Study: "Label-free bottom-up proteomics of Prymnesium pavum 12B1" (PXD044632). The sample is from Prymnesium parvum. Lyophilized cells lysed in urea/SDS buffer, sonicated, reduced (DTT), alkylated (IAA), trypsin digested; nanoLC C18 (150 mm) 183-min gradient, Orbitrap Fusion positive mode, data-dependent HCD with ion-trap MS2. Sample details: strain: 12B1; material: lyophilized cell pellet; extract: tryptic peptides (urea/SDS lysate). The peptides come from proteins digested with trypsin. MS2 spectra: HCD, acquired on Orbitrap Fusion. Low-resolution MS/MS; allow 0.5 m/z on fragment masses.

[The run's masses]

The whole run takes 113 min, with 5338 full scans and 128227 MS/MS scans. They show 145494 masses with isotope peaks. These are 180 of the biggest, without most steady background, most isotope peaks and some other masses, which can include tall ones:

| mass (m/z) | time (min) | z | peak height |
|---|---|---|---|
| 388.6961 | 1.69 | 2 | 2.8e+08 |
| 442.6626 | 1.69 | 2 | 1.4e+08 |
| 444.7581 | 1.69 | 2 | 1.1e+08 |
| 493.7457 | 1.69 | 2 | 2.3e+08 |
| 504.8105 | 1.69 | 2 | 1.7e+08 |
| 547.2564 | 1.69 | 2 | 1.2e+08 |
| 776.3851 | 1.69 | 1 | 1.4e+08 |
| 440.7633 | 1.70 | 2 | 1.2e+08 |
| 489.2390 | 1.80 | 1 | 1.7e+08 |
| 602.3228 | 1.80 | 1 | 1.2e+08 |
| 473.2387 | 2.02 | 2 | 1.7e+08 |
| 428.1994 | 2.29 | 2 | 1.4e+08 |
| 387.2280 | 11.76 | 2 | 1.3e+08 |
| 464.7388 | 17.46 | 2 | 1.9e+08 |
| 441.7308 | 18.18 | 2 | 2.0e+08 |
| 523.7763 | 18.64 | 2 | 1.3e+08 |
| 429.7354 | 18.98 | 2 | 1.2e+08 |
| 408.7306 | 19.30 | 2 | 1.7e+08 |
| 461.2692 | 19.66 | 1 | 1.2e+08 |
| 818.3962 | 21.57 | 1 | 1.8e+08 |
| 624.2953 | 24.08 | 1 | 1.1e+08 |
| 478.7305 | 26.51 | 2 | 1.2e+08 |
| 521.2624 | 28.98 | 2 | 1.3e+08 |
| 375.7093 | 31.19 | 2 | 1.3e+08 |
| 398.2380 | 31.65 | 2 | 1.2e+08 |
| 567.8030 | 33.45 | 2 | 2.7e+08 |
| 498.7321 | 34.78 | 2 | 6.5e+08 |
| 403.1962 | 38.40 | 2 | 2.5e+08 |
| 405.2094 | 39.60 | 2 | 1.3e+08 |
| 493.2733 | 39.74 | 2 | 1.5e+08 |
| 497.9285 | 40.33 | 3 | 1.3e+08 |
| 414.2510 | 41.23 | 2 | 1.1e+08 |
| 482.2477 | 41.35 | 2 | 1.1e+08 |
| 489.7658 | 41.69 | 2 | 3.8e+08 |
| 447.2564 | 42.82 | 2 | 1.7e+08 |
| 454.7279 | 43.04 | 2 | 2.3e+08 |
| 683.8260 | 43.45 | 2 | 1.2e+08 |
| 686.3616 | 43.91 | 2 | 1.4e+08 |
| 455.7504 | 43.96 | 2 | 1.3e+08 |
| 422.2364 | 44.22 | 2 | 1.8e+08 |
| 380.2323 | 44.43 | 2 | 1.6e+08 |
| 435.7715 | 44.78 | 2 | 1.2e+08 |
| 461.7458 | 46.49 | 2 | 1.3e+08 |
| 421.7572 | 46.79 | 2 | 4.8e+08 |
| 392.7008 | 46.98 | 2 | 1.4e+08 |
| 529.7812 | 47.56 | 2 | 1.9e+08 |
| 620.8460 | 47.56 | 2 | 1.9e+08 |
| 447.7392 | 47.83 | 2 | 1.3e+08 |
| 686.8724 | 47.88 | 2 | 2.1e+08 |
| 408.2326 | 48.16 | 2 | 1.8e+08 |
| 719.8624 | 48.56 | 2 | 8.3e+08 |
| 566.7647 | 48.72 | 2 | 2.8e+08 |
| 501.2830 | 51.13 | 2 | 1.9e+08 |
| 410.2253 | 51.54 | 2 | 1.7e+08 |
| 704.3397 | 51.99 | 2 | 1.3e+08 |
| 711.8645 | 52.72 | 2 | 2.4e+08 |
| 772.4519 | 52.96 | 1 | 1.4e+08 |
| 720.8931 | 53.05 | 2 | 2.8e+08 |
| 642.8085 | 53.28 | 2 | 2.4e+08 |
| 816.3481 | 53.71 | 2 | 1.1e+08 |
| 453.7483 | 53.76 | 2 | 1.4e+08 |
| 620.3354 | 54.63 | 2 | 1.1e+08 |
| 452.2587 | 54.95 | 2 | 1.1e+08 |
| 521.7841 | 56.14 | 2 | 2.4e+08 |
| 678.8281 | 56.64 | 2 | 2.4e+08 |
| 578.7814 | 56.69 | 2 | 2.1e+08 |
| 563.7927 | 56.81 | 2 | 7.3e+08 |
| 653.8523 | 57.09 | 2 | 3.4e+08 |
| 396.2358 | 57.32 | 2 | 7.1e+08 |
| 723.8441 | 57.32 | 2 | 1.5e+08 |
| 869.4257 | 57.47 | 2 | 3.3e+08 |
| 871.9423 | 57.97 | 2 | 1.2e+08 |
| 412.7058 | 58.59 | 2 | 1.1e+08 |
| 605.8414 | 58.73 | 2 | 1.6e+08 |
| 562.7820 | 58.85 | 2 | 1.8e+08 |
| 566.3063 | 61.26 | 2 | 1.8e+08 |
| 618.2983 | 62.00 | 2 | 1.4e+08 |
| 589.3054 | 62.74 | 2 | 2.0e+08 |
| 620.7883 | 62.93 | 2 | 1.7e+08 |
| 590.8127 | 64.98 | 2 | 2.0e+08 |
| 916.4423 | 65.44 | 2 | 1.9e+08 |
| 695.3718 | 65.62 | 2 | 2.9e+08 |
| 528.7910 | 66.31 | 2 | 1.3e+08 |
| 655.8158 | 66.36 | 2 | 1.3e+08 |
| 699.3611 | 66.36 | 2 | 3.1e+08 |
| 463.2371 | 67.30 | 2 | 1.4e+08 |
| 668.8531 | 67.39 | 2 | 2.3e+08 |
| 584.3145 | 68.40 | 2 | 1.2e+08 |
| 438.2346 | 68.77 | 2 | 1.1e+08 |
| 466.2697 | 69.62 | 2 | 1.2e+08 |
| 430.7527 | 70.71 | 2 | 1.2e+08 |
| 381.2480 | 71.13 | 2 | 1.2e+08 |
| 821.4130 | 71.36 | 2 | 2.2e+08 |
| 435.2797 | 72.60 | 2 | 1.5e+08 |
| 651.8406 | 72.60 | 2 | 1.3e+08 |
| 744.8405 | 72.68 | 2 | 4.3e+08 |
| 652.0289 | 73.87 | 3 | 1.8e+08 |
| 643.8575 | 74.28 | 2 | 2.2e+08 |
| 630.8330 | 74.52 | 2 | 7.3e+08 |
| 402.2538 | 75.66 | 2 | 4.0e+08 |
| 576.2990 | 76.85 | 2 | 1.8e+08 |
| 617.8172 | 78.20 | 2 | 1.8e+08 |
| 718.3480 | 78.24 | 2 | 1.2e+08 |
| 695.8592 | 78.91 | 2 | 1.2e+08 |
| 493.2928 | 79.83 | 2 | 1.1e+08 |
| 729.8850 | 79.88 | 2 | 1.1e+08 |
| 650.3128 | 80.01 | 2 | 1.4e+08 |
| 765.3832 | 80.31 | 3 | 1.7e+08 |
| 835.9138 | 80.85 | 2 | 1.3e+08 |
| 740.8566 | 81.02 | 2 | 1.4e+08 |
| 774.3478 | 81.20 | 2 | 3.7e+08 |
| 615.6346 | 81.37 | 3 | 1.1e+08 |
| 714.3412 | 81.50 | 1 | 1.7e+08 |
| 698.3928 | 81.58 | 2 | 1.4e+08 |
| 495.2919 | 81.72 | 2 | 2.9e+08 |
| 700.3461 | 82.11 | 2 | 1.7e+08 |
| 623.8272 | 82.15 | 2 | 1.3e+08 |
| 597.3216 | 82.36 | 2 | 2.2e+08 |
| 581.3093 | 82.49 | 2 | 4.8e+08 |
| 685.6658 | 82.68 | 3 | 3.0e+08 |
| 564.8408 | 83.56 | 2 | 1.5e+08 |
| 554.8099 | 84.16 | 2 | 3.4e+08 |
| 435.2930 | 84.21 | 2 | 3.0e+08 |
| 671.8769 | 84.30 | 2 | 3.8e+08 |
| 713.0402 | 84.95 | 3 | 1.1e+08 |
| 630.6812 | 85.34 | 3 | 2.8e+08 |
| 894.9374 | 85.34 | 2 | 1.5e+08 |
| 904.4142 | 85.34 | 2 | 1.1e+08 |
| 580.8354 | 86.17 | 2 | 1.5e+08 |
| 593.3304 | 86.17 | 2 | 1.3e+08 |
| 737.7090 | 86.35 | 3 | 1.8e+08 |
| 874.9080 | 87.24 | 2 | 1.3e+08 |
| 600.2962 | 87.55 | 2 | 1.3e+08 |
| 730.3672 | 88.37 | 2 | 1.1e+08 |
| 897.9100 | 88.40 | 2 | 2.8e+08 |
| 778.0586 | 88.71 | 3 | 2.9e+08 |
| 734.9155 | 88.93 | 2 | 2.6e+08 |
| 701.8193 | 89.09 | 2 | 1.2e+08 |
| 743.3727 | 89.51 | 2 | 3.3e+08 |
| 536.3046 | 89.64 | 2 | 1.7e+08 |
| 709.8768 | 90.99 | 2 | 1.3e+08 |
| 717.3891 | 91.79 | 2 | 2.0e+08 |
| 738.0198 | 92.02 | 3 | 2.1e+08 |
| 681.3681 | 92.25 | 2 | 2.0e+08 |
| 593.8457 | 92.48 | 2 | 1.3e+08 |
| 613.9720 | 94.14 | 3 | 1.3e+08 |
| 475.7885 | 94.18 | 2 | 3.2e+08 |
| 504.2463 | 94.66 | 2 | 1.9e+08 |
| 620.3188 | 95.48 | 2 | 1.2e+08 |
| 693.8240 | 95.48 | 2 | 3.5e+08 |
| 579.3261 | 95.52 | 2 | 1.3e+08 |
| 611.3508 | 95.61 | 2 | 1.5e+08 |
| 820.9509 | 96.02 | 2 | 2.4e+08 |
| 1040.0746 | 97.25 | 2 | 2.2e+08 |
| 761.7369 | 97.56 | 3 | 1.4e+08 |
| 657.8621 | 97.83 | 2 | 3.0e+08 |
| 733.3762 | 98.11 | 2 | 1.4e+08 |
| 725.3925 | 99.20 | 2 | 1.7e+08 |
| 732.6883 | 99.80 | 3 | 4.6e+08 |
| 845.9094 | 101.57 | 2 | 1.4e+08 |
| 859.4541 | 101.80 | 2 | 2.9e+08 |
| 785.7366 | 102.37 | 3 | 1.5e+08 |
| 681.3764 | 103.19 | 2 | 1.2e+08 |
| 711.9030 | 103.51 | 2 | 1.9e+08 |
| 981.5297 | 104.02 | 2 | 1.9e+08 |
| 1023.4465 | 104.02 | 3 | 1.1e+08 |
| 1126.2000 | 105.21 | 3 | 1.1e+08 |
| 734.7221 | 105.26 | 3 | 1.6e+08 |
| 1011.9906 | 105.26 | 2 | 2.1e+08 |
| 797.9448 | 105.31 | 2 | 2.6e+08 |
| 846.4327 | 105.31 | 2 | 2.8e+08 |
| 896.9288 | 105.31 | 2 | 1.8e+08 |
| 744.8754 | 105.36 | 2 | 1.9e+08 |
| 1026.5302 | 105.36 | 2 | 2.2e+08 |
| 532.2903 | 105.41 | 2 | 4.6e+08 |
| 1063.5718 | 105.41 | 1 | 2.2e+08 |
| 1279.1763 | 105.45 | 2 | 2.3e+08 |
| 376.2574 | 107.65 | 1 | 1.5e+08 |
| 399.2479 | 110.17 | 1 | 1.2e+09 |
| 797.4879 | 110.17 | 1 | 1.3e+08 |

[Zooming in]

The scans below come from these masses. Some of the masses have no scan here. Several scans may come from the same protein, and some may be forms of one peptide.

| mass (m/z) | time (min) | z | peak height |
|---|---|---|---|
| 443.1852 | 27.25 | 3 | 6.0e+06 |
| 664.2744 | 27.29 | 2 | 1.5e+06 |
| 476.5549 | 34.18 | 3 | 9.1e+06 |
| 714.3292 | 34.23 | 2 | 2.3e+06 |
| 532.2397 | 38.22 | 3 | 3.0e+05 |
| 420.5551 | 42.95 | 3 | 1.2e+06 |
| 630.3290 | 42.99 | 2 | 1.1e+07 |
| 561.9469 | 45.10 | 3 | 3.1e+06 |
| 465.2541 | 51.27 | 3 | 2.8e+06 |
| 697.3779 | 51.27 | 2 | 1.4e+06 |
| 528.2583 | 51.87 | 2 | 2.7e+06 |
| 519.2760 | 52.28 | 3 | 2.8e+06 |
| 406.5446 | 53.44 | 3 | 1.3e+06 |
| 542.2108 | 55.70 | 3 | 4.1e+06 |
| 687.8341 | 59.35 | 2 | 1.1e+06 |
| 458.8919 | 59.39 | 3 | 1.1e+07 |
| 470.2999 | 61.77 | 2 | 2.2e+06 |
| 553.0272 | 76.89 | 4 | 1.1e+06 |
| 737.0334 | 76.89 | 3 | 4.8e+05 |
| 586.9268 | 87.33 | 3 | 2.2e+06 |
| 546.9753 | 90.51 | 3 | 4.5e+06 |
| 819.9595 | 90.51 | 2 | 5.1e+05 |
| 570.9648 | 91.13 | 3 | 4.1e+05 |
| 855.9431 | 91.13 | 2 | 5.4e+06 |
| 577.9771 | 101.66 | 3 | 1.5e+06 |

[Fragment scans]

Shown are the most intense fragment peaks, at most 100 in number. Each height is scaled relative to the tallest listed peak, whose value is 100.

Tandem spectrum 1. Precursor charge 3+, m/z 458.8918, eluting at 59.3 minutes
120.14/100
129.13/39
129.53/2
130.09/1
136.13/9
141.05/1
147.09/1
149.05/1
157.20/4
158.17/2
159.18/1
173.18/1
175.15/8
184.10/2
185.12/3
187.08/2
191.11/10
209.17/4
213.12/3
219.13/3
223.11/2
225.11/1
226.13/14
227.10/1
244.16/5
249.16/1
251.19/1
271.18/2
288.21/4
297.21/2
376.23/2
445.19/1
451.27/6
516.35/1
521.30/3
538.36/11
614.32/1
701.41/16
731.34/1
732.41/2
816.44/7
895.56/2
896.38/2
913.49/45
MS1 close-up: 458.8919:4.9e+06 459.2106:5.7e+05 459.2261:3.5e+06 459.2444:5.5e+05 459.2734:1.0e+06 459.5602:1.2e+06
Marked peaks: 175.15 = y1 | 288.21 = y2 | 451.27 = y3 | 226.13 = y3(2+) | 538.36 = y4 | 701.41 = y5 | 816.44 = y6 | 913.49 = y7 | 219.13 = b2 | 157.20 = y1-H2O | 895.56 = y7-H2O | 191.11 = a2 | 120.14 = immonium F | 136.13 = immonium Y | 896.38 = y7-H2O M+1
Putative IDs: {"FADKPDYSYLR": "99%"}
From: non-specific serine/threonine protein kinase (AB1Y20_011094, A0AB34ILM8)

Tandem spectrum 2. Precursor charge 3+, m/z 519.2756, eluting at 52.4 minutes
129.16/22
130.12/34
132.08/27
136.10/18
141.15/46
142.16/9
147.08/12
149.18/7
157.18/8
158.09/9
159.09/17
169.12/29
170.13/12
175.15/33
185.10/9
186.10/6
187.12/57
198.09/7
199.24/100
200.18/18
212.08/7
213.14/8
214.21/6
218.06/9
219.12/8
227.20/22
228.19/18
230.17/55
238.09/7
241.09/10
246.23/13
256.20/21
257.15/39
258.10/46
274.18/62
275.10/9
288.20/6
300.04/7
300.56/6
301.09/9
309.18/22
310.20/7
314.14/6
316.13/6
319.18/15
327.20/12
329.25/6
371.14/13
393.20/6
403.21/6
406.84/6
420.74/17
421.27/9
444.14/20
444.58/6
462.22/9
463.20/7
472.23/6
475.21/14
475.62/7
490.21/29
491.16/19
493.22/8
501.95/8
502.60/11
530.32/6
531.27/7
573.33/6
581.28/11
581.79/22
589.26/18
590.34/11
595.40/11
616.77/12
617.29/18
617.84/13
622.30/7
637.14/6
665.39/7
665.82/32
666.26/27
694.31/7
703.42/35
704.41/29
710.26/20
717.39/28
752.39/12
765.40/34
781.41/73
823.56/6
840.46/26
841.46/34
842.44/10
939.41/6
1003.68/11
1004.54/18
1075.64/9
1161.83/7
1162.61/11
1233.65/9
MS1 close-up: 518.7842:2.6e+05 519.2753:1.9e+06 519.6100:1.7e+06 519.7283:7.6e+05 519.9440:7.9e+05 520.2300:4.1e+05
Marked peaks: 175.15 = y1 | 274.18 = y2 | 403.21 = y3 | 490.21 = y4 | 589.26 = y5 | 703.42 = y6 | 840.46 = y7 | 420.74 = y7(2+) | 502.60 = y8(2+) | 581.28 = y10(2+) | 617.29 = y11(2+) | 665.82 = y12(2+) | 444.14 = y12(3+) | 227.20 = b2 | 157.18 = y1-H2O | 158.09 = y1-NH3 | 256.20 = y2-H2O | 257.15 = y2-NH3 | 472.23 = y4-H2O | 493.22 = y8-H2O(2+) | 199.24 = a2 | 136.10 = immonium Y
Putative IDs: {"IIPASAYHNVSEVR": "99%"}
From: Band 7 domain-containing protein (AB1Y20_005314, A0AB34J5H4)

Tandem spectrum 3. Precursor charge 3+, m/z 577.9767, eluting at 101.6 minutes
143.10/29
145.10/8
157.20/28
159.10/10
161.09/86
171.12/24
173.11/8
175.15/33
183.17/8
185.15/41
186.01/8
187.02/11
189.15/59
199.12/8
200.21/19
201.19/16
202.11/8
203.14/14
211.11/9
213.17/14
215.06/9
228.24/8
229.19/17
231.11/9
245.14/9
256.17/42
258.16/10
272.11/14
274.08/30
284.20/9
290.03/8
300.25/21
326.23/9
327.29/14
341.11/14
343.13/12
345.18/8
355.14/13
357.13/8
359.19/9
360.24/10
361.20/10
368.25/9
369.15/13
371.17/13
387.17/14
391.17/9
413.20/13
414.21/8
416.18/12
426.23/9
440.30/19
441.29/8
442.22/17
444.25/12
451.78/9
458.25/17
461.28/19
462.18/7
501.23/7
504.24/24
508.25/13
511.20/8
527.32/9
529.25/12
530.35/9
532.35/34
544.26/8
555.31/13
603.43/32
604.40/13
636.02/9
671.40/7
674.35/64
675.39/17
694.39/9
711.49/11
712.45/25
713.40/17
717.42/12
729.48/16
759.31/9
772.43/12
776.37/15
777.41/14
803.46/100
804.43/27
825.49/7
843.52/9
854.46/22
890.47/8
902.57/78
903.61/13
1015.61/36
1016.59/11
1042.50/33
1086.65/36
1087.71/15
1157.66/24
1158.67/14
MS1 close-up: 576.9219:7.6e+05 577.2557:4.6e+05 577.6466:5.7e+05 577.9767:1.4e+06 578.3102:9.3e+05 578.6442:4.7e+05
Marked peaks: 175.15 = y1 | 360.24 = y3 | 461.28 = y4 | 532.35 = y5 | 603.43 = y6 | 674.35 = y7 | 803.46 = y8 | 902.57 = y9 | 451.78 = y9(2+) | 1015.61 = y10 | 508.25 = y10(2+) | 1086.65 = y11 | 1157.66 = y12 | 636.02 = y13(2+) | 671.40 = y14(2+) | 772.43 = y16(2+) | 189.15 = b2 | 391.17 = b4 | 717.42 = b8 | 171.12 = b2-H2O | 258.16 = b3-H2O | 161.09 = a2 | 444.25 = y4-NH3 or b5-H2O | 604.40 = y6 M+1 | 675.39 = y7 M+1 | 804.43 = y8 M+1 | 903.61 = y9 M+1 | 1016.59 = y10 M+1 | 1087.71 = y11 M+1 | 1158.67 = y12 M+1
Putative IDs: {"TSSDALAALVEAAATGKR": "99%"}
From: CBS domain-containing protein (AB1Y20_017020, A0AB34IC73)

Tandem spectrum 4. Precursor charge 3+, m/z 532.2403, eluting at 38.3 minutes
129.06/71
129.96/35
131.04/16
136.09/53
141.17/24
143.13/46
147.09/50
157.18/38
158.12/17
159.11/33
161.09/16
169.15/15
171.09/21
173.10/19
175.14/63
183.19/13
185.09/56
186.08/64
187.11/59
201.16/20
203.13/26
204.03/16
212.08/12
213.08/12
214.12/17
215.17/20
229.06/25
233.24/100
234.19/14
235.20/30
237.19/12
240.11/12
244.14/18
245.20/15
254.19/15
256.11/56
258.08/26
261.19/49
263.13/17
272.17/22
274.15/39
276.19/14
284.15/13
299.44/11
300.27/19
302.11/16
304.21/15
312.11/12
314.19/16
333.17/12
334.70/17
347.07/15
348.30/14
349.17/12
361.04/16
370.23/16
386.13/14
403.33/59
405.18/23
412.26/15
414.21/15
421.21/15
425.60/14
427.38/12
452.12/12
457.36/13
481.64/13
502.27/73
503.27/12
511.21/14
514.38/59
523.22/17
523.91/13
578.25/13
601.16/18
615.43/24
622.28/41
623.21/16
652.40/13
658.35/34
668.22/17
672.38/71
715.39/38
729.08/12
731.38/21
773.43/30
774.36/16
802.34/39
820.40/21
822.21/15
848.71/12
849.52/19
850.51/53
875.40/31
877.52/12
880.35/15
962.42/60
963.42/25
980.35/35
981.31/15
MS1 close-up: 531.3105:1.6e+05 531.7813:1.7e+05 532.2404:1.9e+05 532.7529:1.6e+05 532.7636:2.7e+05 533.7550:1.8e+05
Marked peaks: 147.09 = y1 | 276.19 = y2 | 658.35 = y6 | 715.39 = y7 | 875.40 = y8 | 962.42 = y9 | 481.64 = y9(2+) | 261.19 = b2 | 880.35 = b8 | 233.24 = a2 | 963.42 = y9 M+1
Putative IDs: {"FLDSAVSC[+57.0215]GHSSAEK": "99%"}
From: Uncharacterized protein (AB1Y20_009787, A0AB34K309)

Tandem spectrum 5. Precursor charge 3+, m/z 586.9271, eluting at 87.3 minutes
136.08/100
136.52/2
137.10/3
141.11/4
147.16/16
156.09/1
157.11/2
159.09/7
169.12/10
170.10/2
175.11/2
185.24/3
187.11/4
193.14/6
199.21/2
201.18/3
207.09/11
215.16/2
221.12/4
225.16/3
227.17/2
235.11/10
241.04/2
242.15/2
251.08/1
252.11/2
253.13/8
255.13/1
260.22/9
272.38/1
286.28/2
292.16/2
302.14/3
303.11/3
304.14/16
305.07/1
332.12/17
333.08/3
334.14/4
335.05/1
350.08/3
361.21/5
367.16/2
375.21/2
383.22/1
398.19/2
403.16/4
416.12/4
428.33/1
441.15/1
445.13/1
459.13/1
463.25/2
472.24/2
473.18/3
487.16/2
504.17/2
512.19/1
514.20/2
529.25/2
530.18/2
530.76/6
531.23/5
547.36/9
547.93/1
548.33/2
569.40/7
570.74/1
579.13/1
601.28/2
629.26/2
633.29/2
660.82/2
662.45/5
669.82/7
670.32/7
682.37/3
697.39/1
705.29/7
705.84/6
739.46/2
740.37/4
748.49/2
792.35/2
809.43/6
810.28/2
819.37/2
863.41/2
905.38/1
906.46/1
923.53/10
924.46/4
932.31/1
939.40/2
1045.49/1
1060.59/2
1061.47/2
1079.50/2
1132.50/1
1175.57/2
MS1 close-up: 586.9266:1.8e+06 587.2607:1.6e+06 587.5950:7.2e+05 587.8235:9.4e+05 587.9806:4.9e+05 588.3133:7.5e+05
Marked peaks: 147.16 = y1 | 260.22 = y2 | 361.21 = y3 | 547.36 = y4 | 662.45 = y5 | 809.43 = y6 | 923.53 = y7 | 1060.59 = y8 | 530.76 = y8(2+) | 1175.57 = y9 | 669.82 = y10(2+) | 705.29 = y11(2+) | 187.11 = b2 | 350.08 = b3 | 169.12 = b2-H2O | 332.12 = b3-H2O | 403.16 = b4-H2O | 136.08 = immonium Y | 810.28 = y6 M+1 | 924.46 = y7 M+1
Putative IDs: {"EGYAYDHNFDWTLK": "99%"}
From: non-specific serine/threonine protein kinase (AB1Y20_011094, A0AB34ILM8)

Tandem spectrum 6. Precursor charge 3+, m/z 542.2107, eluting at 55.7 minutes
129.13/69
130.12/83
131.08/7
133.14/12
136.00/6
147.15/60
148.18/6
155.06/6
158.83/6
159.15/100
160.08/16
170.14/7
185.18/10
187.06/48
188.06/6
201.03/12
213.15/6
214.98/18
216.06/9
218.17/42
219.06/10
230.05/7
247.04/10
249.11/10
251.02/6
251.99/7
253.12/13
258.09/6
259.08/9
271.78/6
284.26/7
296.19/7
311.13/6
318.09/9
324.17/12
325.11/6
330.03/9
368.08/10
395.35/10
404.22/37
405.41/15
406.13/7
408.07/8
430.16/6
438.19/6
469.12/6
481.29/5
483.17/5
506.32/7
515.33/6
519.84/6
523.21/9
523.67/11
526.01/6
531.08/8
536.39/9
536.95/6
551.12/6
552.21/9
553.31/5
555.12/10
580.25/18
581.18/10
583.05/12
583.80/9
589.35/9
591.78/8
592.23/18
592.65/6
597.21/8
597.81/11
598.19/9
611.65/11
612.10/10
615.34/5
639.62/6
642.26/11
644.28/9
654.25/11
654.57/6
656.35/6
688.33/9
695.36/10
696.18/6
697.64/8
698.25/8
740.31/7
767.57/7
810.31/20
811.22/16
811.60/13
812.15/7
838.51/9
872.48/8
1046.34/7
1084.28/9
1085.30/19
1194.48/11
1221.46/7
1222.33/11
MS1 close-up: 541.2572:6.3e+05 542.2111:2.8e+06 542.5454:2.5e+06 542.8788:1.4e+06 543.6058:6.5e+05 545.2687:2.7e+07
Marked peaks: 147.15 = y1 | 218.17 = y2 | 404.22 = y3 | 523.67 = y8(2+) | 592.23 = y9(2+) | 214.98 = b2 | 330.03 = b3 | 580.25 = b5 | 810.31 = b7 | 1084.28 = b9 | 1221.46 = b10 | 129.13 = y1-H2O | 130.12 = y1-NH3 | 187.06 = a2 | 552.21 = a5 | 408.07 = y6(2+) or b10(3+) | 695.36 = b6 or b11-H2O(2+) | 536.39 = precursor-H2O(3+) | 159.15 = immonium W
Putative IDs: {"C[+39.9949]ADLHDDC[+57.0215]NHWAK": "75%"}
From: ShKT domain-containing protein (AB1Y20_010548, A0AB34IRD8), if the peptide is right

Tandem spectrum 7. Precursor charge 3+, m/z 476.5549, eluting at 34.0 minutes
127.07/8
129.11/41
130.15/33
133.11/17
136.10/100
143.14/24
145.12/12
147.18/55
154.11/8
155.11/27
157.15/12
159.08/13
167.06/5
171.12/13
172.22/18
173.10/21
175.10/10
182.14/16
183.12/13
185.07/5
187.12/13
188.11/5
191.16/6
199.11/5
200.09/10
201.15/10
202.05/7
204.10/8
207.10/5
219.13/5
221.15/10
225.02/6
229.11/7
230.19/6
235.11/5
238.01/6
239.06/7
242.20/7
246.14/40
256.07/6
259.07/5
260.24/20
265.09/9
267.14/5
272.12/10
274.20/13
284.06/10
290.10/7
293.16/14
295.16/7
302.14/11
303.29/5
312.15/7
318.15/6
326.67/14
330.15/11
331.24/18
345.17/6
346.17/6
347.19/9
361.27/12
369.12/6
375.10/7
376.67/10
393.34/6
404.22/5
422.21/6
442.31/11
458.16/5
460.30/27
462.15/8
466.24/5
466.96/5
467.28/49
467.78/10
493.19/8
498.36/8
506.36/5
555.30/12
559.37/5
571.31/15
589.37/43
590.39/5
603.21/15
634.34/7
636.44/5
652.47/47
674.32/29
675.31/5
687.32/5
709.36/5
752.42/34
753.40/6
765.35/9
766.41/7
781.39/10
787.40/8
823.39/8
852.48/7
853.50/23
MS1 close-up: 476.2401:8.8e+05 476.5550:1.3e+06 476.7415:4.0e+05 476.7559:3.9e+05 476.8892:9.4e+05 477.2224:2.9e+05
Marked peaks: 147.18 = y1 | 260.24 = y2 | 361.27 = y3 | 498.36 = y4 | 555.30 = y5 | 652.47 = y6 | 326.67 = y6(2+) | 853.50 = y8 | 173.10 = b2 | 302.14 = b3 | 462.15 = b4 | 129.11 = y1-H2O | 242.20 = y2-H2O | 155.11 = b2-H2O | 145.12 = a2 | 274.20 = a3
Putative IDs: {"DGEC[+57.0215]ISNPGHTLK": "99%"}
From: ShKT domain-containing protein (AB1Y20_010548, A0AB34IRD8)

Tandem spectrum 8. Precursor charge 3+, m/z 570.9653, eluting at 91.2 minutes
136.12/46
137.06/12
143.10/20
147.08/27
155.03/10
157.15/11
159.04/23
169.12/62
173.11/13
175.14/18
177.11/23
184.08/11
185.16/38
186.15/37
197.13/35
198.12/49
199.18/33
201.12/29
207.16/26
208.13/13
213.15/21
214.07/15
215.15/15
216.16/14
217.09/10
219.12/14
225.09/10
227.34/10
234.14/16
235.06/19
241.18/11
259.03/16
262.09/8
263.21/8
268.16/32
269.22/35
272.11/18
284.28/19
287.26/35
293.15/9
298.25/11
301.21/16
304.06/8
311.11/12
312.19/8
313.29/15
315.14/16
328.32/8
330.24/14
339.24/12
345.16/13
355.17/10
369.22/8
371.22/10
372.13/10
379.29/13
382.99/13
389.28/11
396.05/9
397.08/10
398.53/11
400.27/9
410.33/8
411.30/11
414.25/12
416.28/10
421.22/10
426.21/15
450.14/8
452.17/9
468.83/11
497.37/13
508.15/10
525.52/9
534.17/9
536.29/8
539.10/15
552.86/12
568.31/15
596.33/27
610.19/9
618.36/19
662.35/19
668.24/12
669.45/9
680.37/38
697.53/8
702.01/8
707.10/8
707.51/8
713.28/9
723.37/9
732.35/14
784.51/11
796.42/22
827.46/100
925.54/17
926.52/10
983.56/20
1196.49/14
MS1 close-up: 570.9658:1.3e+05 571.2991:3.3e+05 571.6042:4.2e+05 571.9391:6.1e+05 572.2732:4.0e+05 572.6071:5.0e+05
Marked peaks: 177.11 = y2 | 213.15 = b2 | 284.28 = b3 | 596.33 = b6 | 796.42 = b8 | 925.54 = b9 | 732.35 = b15(2+) | 159.04 = y2-H2O | 185.16 = a2 | 926.52 = b9 M+1
Putative IDs: {"VLAQLAAEEAAEPVAAAS": "90%"}
From: Glutamate synthase [NADH] (AB1Y20_018047, A0AB34JQM8)

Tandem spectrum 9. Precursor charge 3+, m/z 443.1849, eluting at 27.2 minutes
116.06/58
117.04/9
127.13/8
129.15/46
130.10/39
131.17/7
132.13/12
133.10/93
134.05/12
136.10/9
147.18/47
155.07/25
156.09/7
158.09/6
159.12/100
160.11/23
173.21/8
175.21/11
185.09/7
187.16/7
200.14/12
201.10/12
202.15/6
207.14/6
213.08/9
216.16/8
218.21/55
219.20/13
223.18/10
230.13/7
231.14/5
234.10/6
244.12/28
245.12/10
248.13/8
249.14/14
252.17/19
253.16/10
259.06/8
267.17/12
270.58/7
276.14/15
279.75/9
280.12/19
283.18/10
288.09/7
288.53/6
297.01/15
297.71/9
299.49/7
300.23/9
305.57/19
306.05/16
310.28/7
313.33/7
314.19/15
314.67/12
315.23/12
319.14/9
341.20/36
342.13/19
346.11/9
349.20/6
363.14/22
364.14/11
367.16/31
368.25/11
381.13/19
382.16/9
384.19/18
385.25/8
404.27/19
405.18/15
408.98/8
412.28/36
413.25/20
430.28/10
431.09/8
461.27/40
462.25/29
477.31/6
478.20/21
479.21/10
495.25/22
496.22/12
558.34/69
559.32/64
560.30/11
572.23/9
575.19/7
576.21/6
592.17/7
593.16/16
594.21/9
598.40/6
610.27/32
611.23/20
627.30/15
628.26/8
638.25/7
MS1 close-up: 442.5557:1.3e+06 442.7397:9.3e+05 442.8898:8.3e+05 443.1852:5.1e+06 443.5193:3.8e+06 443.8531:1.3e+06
Marked peaks: 147.18 = y1 | 218.21 = y2 | 404.27 = y3 | 461.27 = y4 | 558.34 = y5 | 279.75 = y5(2+) | 244.12 = b2 | 381.13 = b3 | 495.25 = b4 | 610.27 = b5 | 129.15 = y1-H2O | 200.14 = y2-H2O | 363.14 = b3-H2O | 477.31 = b4-H2O | 478.20 = b4-NH3 | 216.16 = a2 | 159.12 = immonium W
Putative IDs: {"DQHNDC[+57.0215]PGWAK": "99%"}
From: ShKT domain-containing protein (AB1Y20_010548, A0AB34IRD8)

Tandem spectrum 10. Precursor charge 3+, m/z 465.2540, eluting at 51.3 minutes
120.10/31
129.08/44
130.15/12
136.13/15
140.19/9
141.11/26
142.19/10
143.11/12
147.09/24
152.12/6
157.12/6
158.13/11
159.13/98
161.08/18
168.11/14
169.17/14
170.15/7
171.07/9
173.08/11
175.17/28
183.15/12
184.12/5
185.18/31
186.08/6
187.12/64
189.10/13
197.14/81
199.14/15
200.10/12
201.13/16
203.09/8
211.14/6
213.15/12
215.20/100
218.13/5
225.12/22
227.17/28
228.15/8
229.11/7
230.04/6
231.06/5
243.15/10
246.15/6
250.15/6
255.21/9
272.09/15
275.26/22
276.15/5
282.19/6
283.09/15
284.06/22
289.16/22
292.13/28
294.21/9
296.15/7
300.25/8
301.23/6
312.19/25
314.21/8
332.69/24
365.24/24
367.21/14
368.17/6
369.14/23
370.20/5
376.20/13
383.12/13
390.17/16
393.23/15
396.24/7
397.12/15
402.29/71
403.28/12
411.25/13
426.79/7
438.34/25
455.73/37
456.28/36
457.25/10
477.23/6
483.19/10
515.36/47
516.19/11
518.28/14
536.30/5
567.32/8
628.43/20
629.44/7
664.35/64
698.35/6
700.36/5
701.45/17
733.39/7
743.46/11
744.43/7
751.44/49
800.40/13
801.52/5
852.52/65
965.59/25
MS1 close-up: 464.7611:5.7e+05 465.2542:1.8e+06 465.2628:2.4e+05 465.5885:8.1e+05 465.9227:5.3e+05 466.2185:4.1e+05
Marked peaks: 147.09 = y1 | 275.26 = y2 | 438.34 = y3 | 567.32 = y4 | 664.35 = y5 | 332.69 = y5(2+) | 751.44 = y6 | 376.20 = y6(2+) | 852.52 = y7 | 426.79 = y7(2+) | 965.59 = y8 | 243.15 = b2 | 129.08 = y1-H2O | 733.39 = y6-H2O | 225.12 = b2-H2O | 312.19 = b3-H2O | 411.25 = b4-H2O | 215.20 = a2 | 136.13 = immonium Y
Putative IDs: {"ELSVITSPEYKK": "99%"}
From: Uncharacterized protein (AB1Y20_020855, A0AB34JUR4)

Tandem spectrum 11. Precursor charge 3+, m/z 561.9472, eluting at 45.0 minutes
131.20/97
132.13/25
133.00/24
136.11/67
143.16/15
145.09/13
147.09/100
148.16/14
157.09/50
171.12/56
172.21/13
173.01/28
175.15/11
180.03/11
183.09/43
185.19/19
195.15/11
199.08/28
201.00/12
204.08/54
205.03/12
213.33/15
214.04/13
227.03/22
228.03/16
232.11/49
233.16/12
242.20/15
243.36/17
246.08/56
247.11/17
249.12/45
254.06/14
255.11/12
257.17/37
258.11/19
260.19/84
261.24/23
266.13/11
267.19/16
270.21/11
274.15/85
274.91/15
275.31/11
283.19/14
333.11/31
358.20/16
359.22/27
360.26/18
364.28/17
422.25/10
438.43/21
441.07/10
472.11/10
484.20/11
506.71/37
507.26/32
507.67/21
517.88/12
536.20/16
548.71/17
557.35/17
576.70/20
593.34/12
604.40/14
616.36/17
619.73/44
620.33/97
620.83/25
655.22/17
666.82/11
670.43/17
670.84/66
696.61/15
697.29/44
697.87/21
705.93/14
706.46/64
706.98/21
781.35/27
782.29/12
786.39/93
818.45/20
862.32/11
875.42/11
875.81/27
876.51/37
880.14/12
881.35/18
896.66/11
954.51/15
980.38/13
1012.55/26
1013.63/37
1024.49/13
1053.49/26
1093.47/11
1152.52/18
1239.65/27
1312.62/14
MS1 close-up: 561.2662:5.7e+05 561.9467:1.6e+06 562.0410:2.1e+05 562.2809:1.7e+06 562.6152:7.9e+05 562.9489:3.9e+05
Marked peaks: 147.09 = y1 | 260.19 = y2 | 359.22 = y3 | 616.36 = y6 | 818.45 = y8 | 875.42 = y9 | 438.43 = y9(2+) | 1012.55 = y10 | 506.71 = y10(2+) | 619.73 = y12(2+) | 670.84 = y13(2+) | 705.93 = y14(2+) | 274.15 = b2 | 242.20 = y2-H2O | 246.08 = a2
Putative IDs: {"LC[+57.0215]ATPEHGSDSAVVLK": "99%"}
From: Uncharacterized protein (AB1Y20_014834, A0AB34JZL4)

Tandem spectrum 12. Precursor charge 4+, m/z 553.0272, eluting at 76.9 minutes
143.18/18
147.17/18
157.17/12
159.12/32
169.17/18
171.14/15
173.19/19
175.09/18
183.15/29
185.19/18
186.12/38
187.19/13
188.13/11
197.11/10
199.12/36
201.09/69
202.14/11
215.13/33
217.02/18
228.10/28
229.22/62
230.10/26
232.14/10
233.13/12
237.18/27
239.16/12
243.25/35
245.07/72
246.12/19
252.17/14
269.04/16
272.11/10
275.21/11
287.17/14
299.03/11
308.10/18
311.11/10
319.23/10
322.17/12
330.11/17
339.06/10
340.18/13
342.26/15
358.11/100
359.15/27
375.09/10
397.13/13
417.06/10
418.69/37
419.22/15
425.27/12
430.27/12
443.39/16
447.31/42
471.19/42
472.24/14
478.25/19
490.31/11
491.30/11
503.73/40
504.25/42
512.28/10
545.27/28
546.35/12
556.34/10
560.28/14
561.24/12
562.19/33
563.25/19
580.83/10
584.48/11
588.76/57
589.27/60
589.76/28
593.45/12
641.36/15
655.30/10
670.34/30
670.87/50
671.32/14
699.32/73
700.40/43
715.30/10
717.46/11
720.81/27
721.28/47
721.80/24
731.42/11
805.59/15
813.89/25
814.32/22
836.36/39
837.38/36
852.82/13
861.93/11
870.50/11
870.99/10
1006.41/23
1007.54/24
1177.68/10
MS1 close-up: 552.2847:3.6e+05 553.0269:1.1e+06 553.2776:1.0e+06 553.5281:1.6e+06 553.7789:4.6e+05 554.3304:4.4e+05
Marked peaks: 175.09 = y1 | 232.14 = y2 | 319.23 = y3 | 447.31 = y4 | 562.19 = y5 | 699.32 = y6 | 836.36 = y7 | 418.69 = y7(2+) | 1006.41 = y9 | 503.73 = y9(2+) | 560.28 = y10(2+) | 589.27 = y11(2+) | 670.34 = y12(2+) | 721.28 = y13(2+) | 813.89 = y15(2+) | 229.22 = b2 | 358.11 = b3 | 471.19 = b4 | 641.36 = b6 | 340.18 = b3-H2O | 201.09 = a2 | 330.11 = a3 | 556.34 = a5 | 359.15 = b3 M+1 | 472.24 = b4 M+1 | 700.40 = y6 M+1
Putative IDs: {"LDELLGQTYGIGLHHDQSGR": "99%"}
From: Uncharacterized protein (AB1Y20_020855, A0AB34JUR4)

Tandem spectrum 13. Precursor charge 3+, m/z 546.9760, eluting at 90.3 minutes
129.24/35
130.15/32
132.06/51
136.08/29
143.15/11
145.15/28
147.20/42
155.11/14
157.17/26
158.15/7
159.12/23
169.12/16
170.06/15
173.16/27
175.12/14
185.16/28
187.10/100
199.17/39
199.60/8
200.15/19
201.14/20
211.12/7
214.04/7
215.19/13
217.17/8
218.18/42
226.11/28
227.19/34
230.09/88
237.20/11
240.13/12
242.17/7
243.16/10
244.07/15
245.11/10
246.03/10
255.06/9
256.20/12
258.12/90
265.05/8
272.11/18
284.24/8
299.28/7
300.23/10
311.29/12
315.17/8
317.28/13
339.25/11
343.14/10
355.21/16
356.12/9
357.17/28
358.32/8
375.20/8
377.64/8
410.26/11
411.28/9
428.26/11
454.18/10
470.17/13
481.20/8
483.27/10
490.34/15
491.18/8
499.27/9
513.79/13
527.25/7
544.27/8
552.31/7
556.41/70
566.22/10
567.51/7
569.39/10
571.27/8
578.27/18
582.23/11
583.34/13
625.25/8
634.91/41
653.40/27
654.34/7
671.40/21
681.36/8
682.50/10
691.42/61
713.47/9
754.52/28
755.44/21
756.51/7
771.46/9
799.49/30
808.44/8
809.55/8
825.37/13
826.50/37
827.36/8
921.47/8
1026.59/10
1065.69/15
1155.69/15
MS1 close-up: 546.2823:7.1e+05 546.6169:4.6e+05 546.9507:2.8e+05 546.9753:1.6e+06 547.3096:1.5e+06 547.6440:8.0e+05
Marked peaks: 147.20 = y1 | 218.18 = y2 | 317.28 = y3 | 556.41 = y6 | 671.40 = y7 | 799.49 = y8 | 1026.59 = y10 | 513.79 = y10(2+) | 1155.69 = y11 | 578.27 = y11(2+) | 634.91 = y12(2+) | 691.42 = y13(2+) | 258.12 = b2 | 201.14 = y2-NH3 | 300.23 = y3-NH3 | 240.13 = b2-H2O | 230.09 = a2 | 343.14 = a3 or y10(3+) | 159.12 = immonium W
Putative IDs: {"AWLLENLKDPAAVAK": "99%"}
From: Glucose-6-phosphate isomerase (AB1Y20_002933, A0AB34JAH5)

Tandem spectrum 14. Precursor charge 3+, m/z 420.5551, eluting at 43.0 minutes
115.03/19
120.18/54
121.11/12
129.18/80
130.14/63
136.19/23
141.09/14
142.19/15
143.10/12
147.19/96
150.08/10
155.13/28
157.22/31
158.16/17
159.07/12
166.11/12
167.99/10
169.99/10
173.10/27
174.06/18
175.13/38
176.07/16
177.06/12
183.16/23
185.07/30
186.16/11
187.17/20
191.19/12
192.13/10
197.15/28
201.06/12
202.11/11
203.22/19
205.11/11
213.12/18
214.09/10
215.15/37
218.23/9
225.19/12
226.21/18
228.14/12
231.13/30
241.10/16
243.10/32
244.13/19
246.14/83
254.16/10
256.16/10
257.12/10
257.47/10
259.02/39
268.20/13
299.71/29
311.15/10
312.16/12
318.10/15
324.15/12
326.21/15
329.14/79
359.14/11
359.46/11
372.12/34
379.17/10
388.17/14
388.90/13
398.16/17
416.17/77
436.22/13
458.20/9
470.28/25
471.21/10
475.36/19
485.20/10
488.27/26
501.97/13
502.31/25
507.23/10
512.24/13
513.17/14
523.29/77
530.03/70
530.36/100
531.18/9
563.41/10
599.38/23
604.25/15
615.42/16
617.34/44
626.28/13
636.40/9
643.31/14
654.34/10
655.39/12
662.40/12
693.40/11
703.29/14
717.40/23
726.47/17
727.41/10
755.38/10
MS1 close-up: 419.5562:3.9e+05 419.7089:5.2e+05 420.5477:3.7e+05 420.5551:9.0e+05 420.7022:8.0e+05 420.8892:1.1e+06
Marked peaks: 147.19 = y1 | 246.14 = y2 | 488.27 = y4 | 617.34 = y5 | 329.14 = b3 | 416.17 = b4 | 530.36 = b5 | 643.31 = b6 | 228.14 = y2-H2O | 470.28 = y4-H2O | 311.15 = b3-H2O | 312.16 = b3-NH3 | 398.16 = b4-H2O | 129.18 = a1 or y1-H2O | 471.21 = y4-H2O M+1 | 531.18 = b5 M+1
Putative IDs: {"RGDSNIEEIVK": "99%"}
From: Photosystem II 11 kDa protein (AB1Y20_019571, A0AB34JS57)

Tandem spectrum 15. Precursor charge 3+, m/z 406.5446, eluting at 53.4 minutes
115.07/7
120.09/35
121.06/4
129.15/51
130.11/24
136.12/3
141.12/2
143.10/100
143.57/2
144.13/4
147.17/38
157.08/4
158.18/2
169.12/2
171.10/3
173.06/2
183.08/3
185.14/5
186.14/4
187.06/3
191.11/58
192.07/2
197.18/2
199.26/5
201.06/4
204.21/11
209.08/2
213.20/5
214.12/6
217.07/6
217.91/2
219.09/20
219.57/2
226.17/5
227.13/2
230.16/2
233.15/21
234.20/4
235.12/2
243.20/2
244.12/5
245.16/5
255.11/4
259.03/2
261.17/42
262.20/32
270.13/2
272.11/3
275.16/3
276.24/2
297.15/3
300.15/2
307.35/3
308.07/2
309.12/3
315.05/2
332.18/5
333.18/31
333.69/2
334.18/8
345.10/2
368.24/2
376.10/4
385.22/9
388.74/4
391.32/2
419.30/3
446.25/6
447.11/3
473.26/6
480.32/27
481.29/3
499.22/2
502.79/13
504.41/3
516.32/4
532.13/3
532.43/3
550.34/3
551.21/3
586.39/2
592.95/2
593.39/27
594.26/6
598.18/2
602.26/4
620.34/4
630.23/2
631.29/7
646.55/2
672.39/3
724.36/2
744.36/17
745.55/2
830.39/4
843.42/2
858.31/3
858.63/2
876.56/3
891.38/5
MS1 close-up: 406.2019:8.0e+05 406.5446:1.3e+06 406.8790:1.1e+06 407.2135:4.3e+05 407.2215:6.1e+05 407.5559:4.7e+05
Marked peaks: 147.17 = y1 | 204.21 = y2 | 261.17 = y3 | 473.26 = y5 | 620.34 = y6 | 388.74 = y7(2+) | 891.38 = y8 | 446.25 = y8(2+) | 502.79 = y9(2+) | 115.07 = b2 | 214.12 = b3 | 129.15 = y1-H2O | 243.20 = y3-H2O | 120.09 = immonium F
Putative IDs: {"GGVLDRFPDGGK": "99%"}
From: NADH-cytochrome b5 reductase (AB1Y20_023519, A0AB34JGY7)

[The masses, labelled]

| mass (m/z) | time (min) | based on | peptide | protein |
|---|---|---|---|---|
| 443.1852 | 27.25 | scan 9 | DQHNDC[+57.0215]PGWAK | ShKT domain-containing protein (A0AB34IRD8) |
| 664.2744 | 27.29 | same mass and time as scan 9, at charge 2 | DQHNDC[+57.0215]PGWAK | ShKT domain-containing protein (A0AB34IRD8) |
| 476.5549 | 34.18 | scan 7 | DGEC[+57.0215]ISNPGHTLK | ShKT domain-containing protein (A0AB34IRD8) |
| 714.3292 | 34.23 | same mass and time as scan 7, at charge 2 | DGEC[+57.0215]ISNPGHTLK | ShKT domain-containing protein (A0AB34IRD8) |
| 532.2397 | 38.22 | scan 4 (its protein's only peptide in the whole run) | FLDSAVSC[+57.0215]GHSSAEK | Uncharacterized protein (A0AB34K309) (rests on one peptide) |
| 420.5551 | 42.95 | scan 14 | RGDSNIEEIVK | Photosystem II 11 kDa protein (A0AB34JS57) |
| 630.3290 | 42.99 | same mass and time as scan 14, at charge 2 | RGDSNIEEIVK | Photosystem II 11 kDa protein (A0AB34JS57) |
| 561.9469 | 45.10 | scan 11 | LC[+57.0215]ATPEHGSDSAVVLK | Uncharacterized protein (A0AB34JZL4) |
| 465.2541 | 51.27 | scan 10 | ELSVITSPEYKK | Uncharacterized protein (A0AB34JUR4) |
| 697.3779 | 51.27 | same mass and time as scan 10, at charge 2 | ELSVITSPEYKK | Uncharacterized protein (A0AB34JUR4) |
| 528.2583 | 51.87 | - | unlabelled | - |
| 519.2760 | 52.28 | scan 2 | IIPASAYHNVSEVR | Band 7 domain-containing protein (A0AB34J5H4) |
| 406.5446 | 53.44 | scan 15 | GGVLDRFPDGGK | NADH-cytochrome b5 reductase (A0AB34JGY7) |
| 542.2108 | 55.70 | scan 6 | C[+39.9949]ADLHDDC[+57.0215]NHWAK (uncertain) | ShKT domain-containing protein (A0AB34IRD8), if the peptide is right |
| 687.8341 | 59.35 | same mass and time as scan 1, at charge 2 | FADKPDYSYLR | non-specific serine/threonine protein kinase (A0AB34ILM8) |
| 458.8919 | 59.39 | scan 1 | FADKPDYSYLR | non-specific serine/threonine protein kinase (A0AB34ILM8) |
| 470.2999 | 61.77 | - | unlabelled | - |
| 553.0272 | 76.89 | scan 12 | LDELLGQTYGIGLHHDQSGR | Uncharacterized protein (A0AB34JUR4) |
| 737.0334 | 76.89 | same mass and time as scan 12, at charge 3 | LDELLGQTYGIGLHHDQSGR | Uncharacterized protein (A0AB34JUR4) |
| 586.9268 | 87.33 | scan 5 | EGYAYDHNFDWTLK | non-specific serine/threonine protein kinase (A0AB34ILM8) |
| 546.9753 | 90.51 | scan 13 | AWLLENLKDPAAVAK | Glucose-6-phosphate isomerase (A0AB34JAH5) |
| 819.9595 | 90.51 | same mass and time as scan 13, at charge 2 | AWLLENLKDPAAVAK | Glucose-6-phosphate isomerase (A0AB34JAH5) |
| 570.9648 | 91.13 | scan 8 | VLAQLAAEEAAEPVAAAS | Glutamate synthase [NADH] (A0AB34JQM8) |
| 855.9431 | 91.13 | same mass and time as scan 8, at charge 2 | VLAQLAAEEAAEPVAAAS | Glutamate synthase [NADH] (A0AB34JQM8) |
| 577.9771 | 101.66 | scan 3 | TSSDALAALVEAAATGKR | CBS domain-containing protein (A0AB34IC73) |

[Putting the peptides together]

- Scans 1 and 5: 2 peptides of non-specific serine/threonine protein kinase (AB1Y20_011094, A0AB34ILM8). These scans cover residues 263-273 and 283-296 of its 317 residues.
- Scans 7 and 9: 2 peptides of ShKT domain-containing protein (AB1Y20_010548, A0AB34IRD8). These scans cover residues 141-164 of its 271 residues. Scan 6 may belong here too.
- Scans 10 and 12: 2 peptides of Uncharacterized protein (AB1Y20_020855, A0AB34JUR4). These scans cover residues 79-90 and 97-116 of its 616 residues.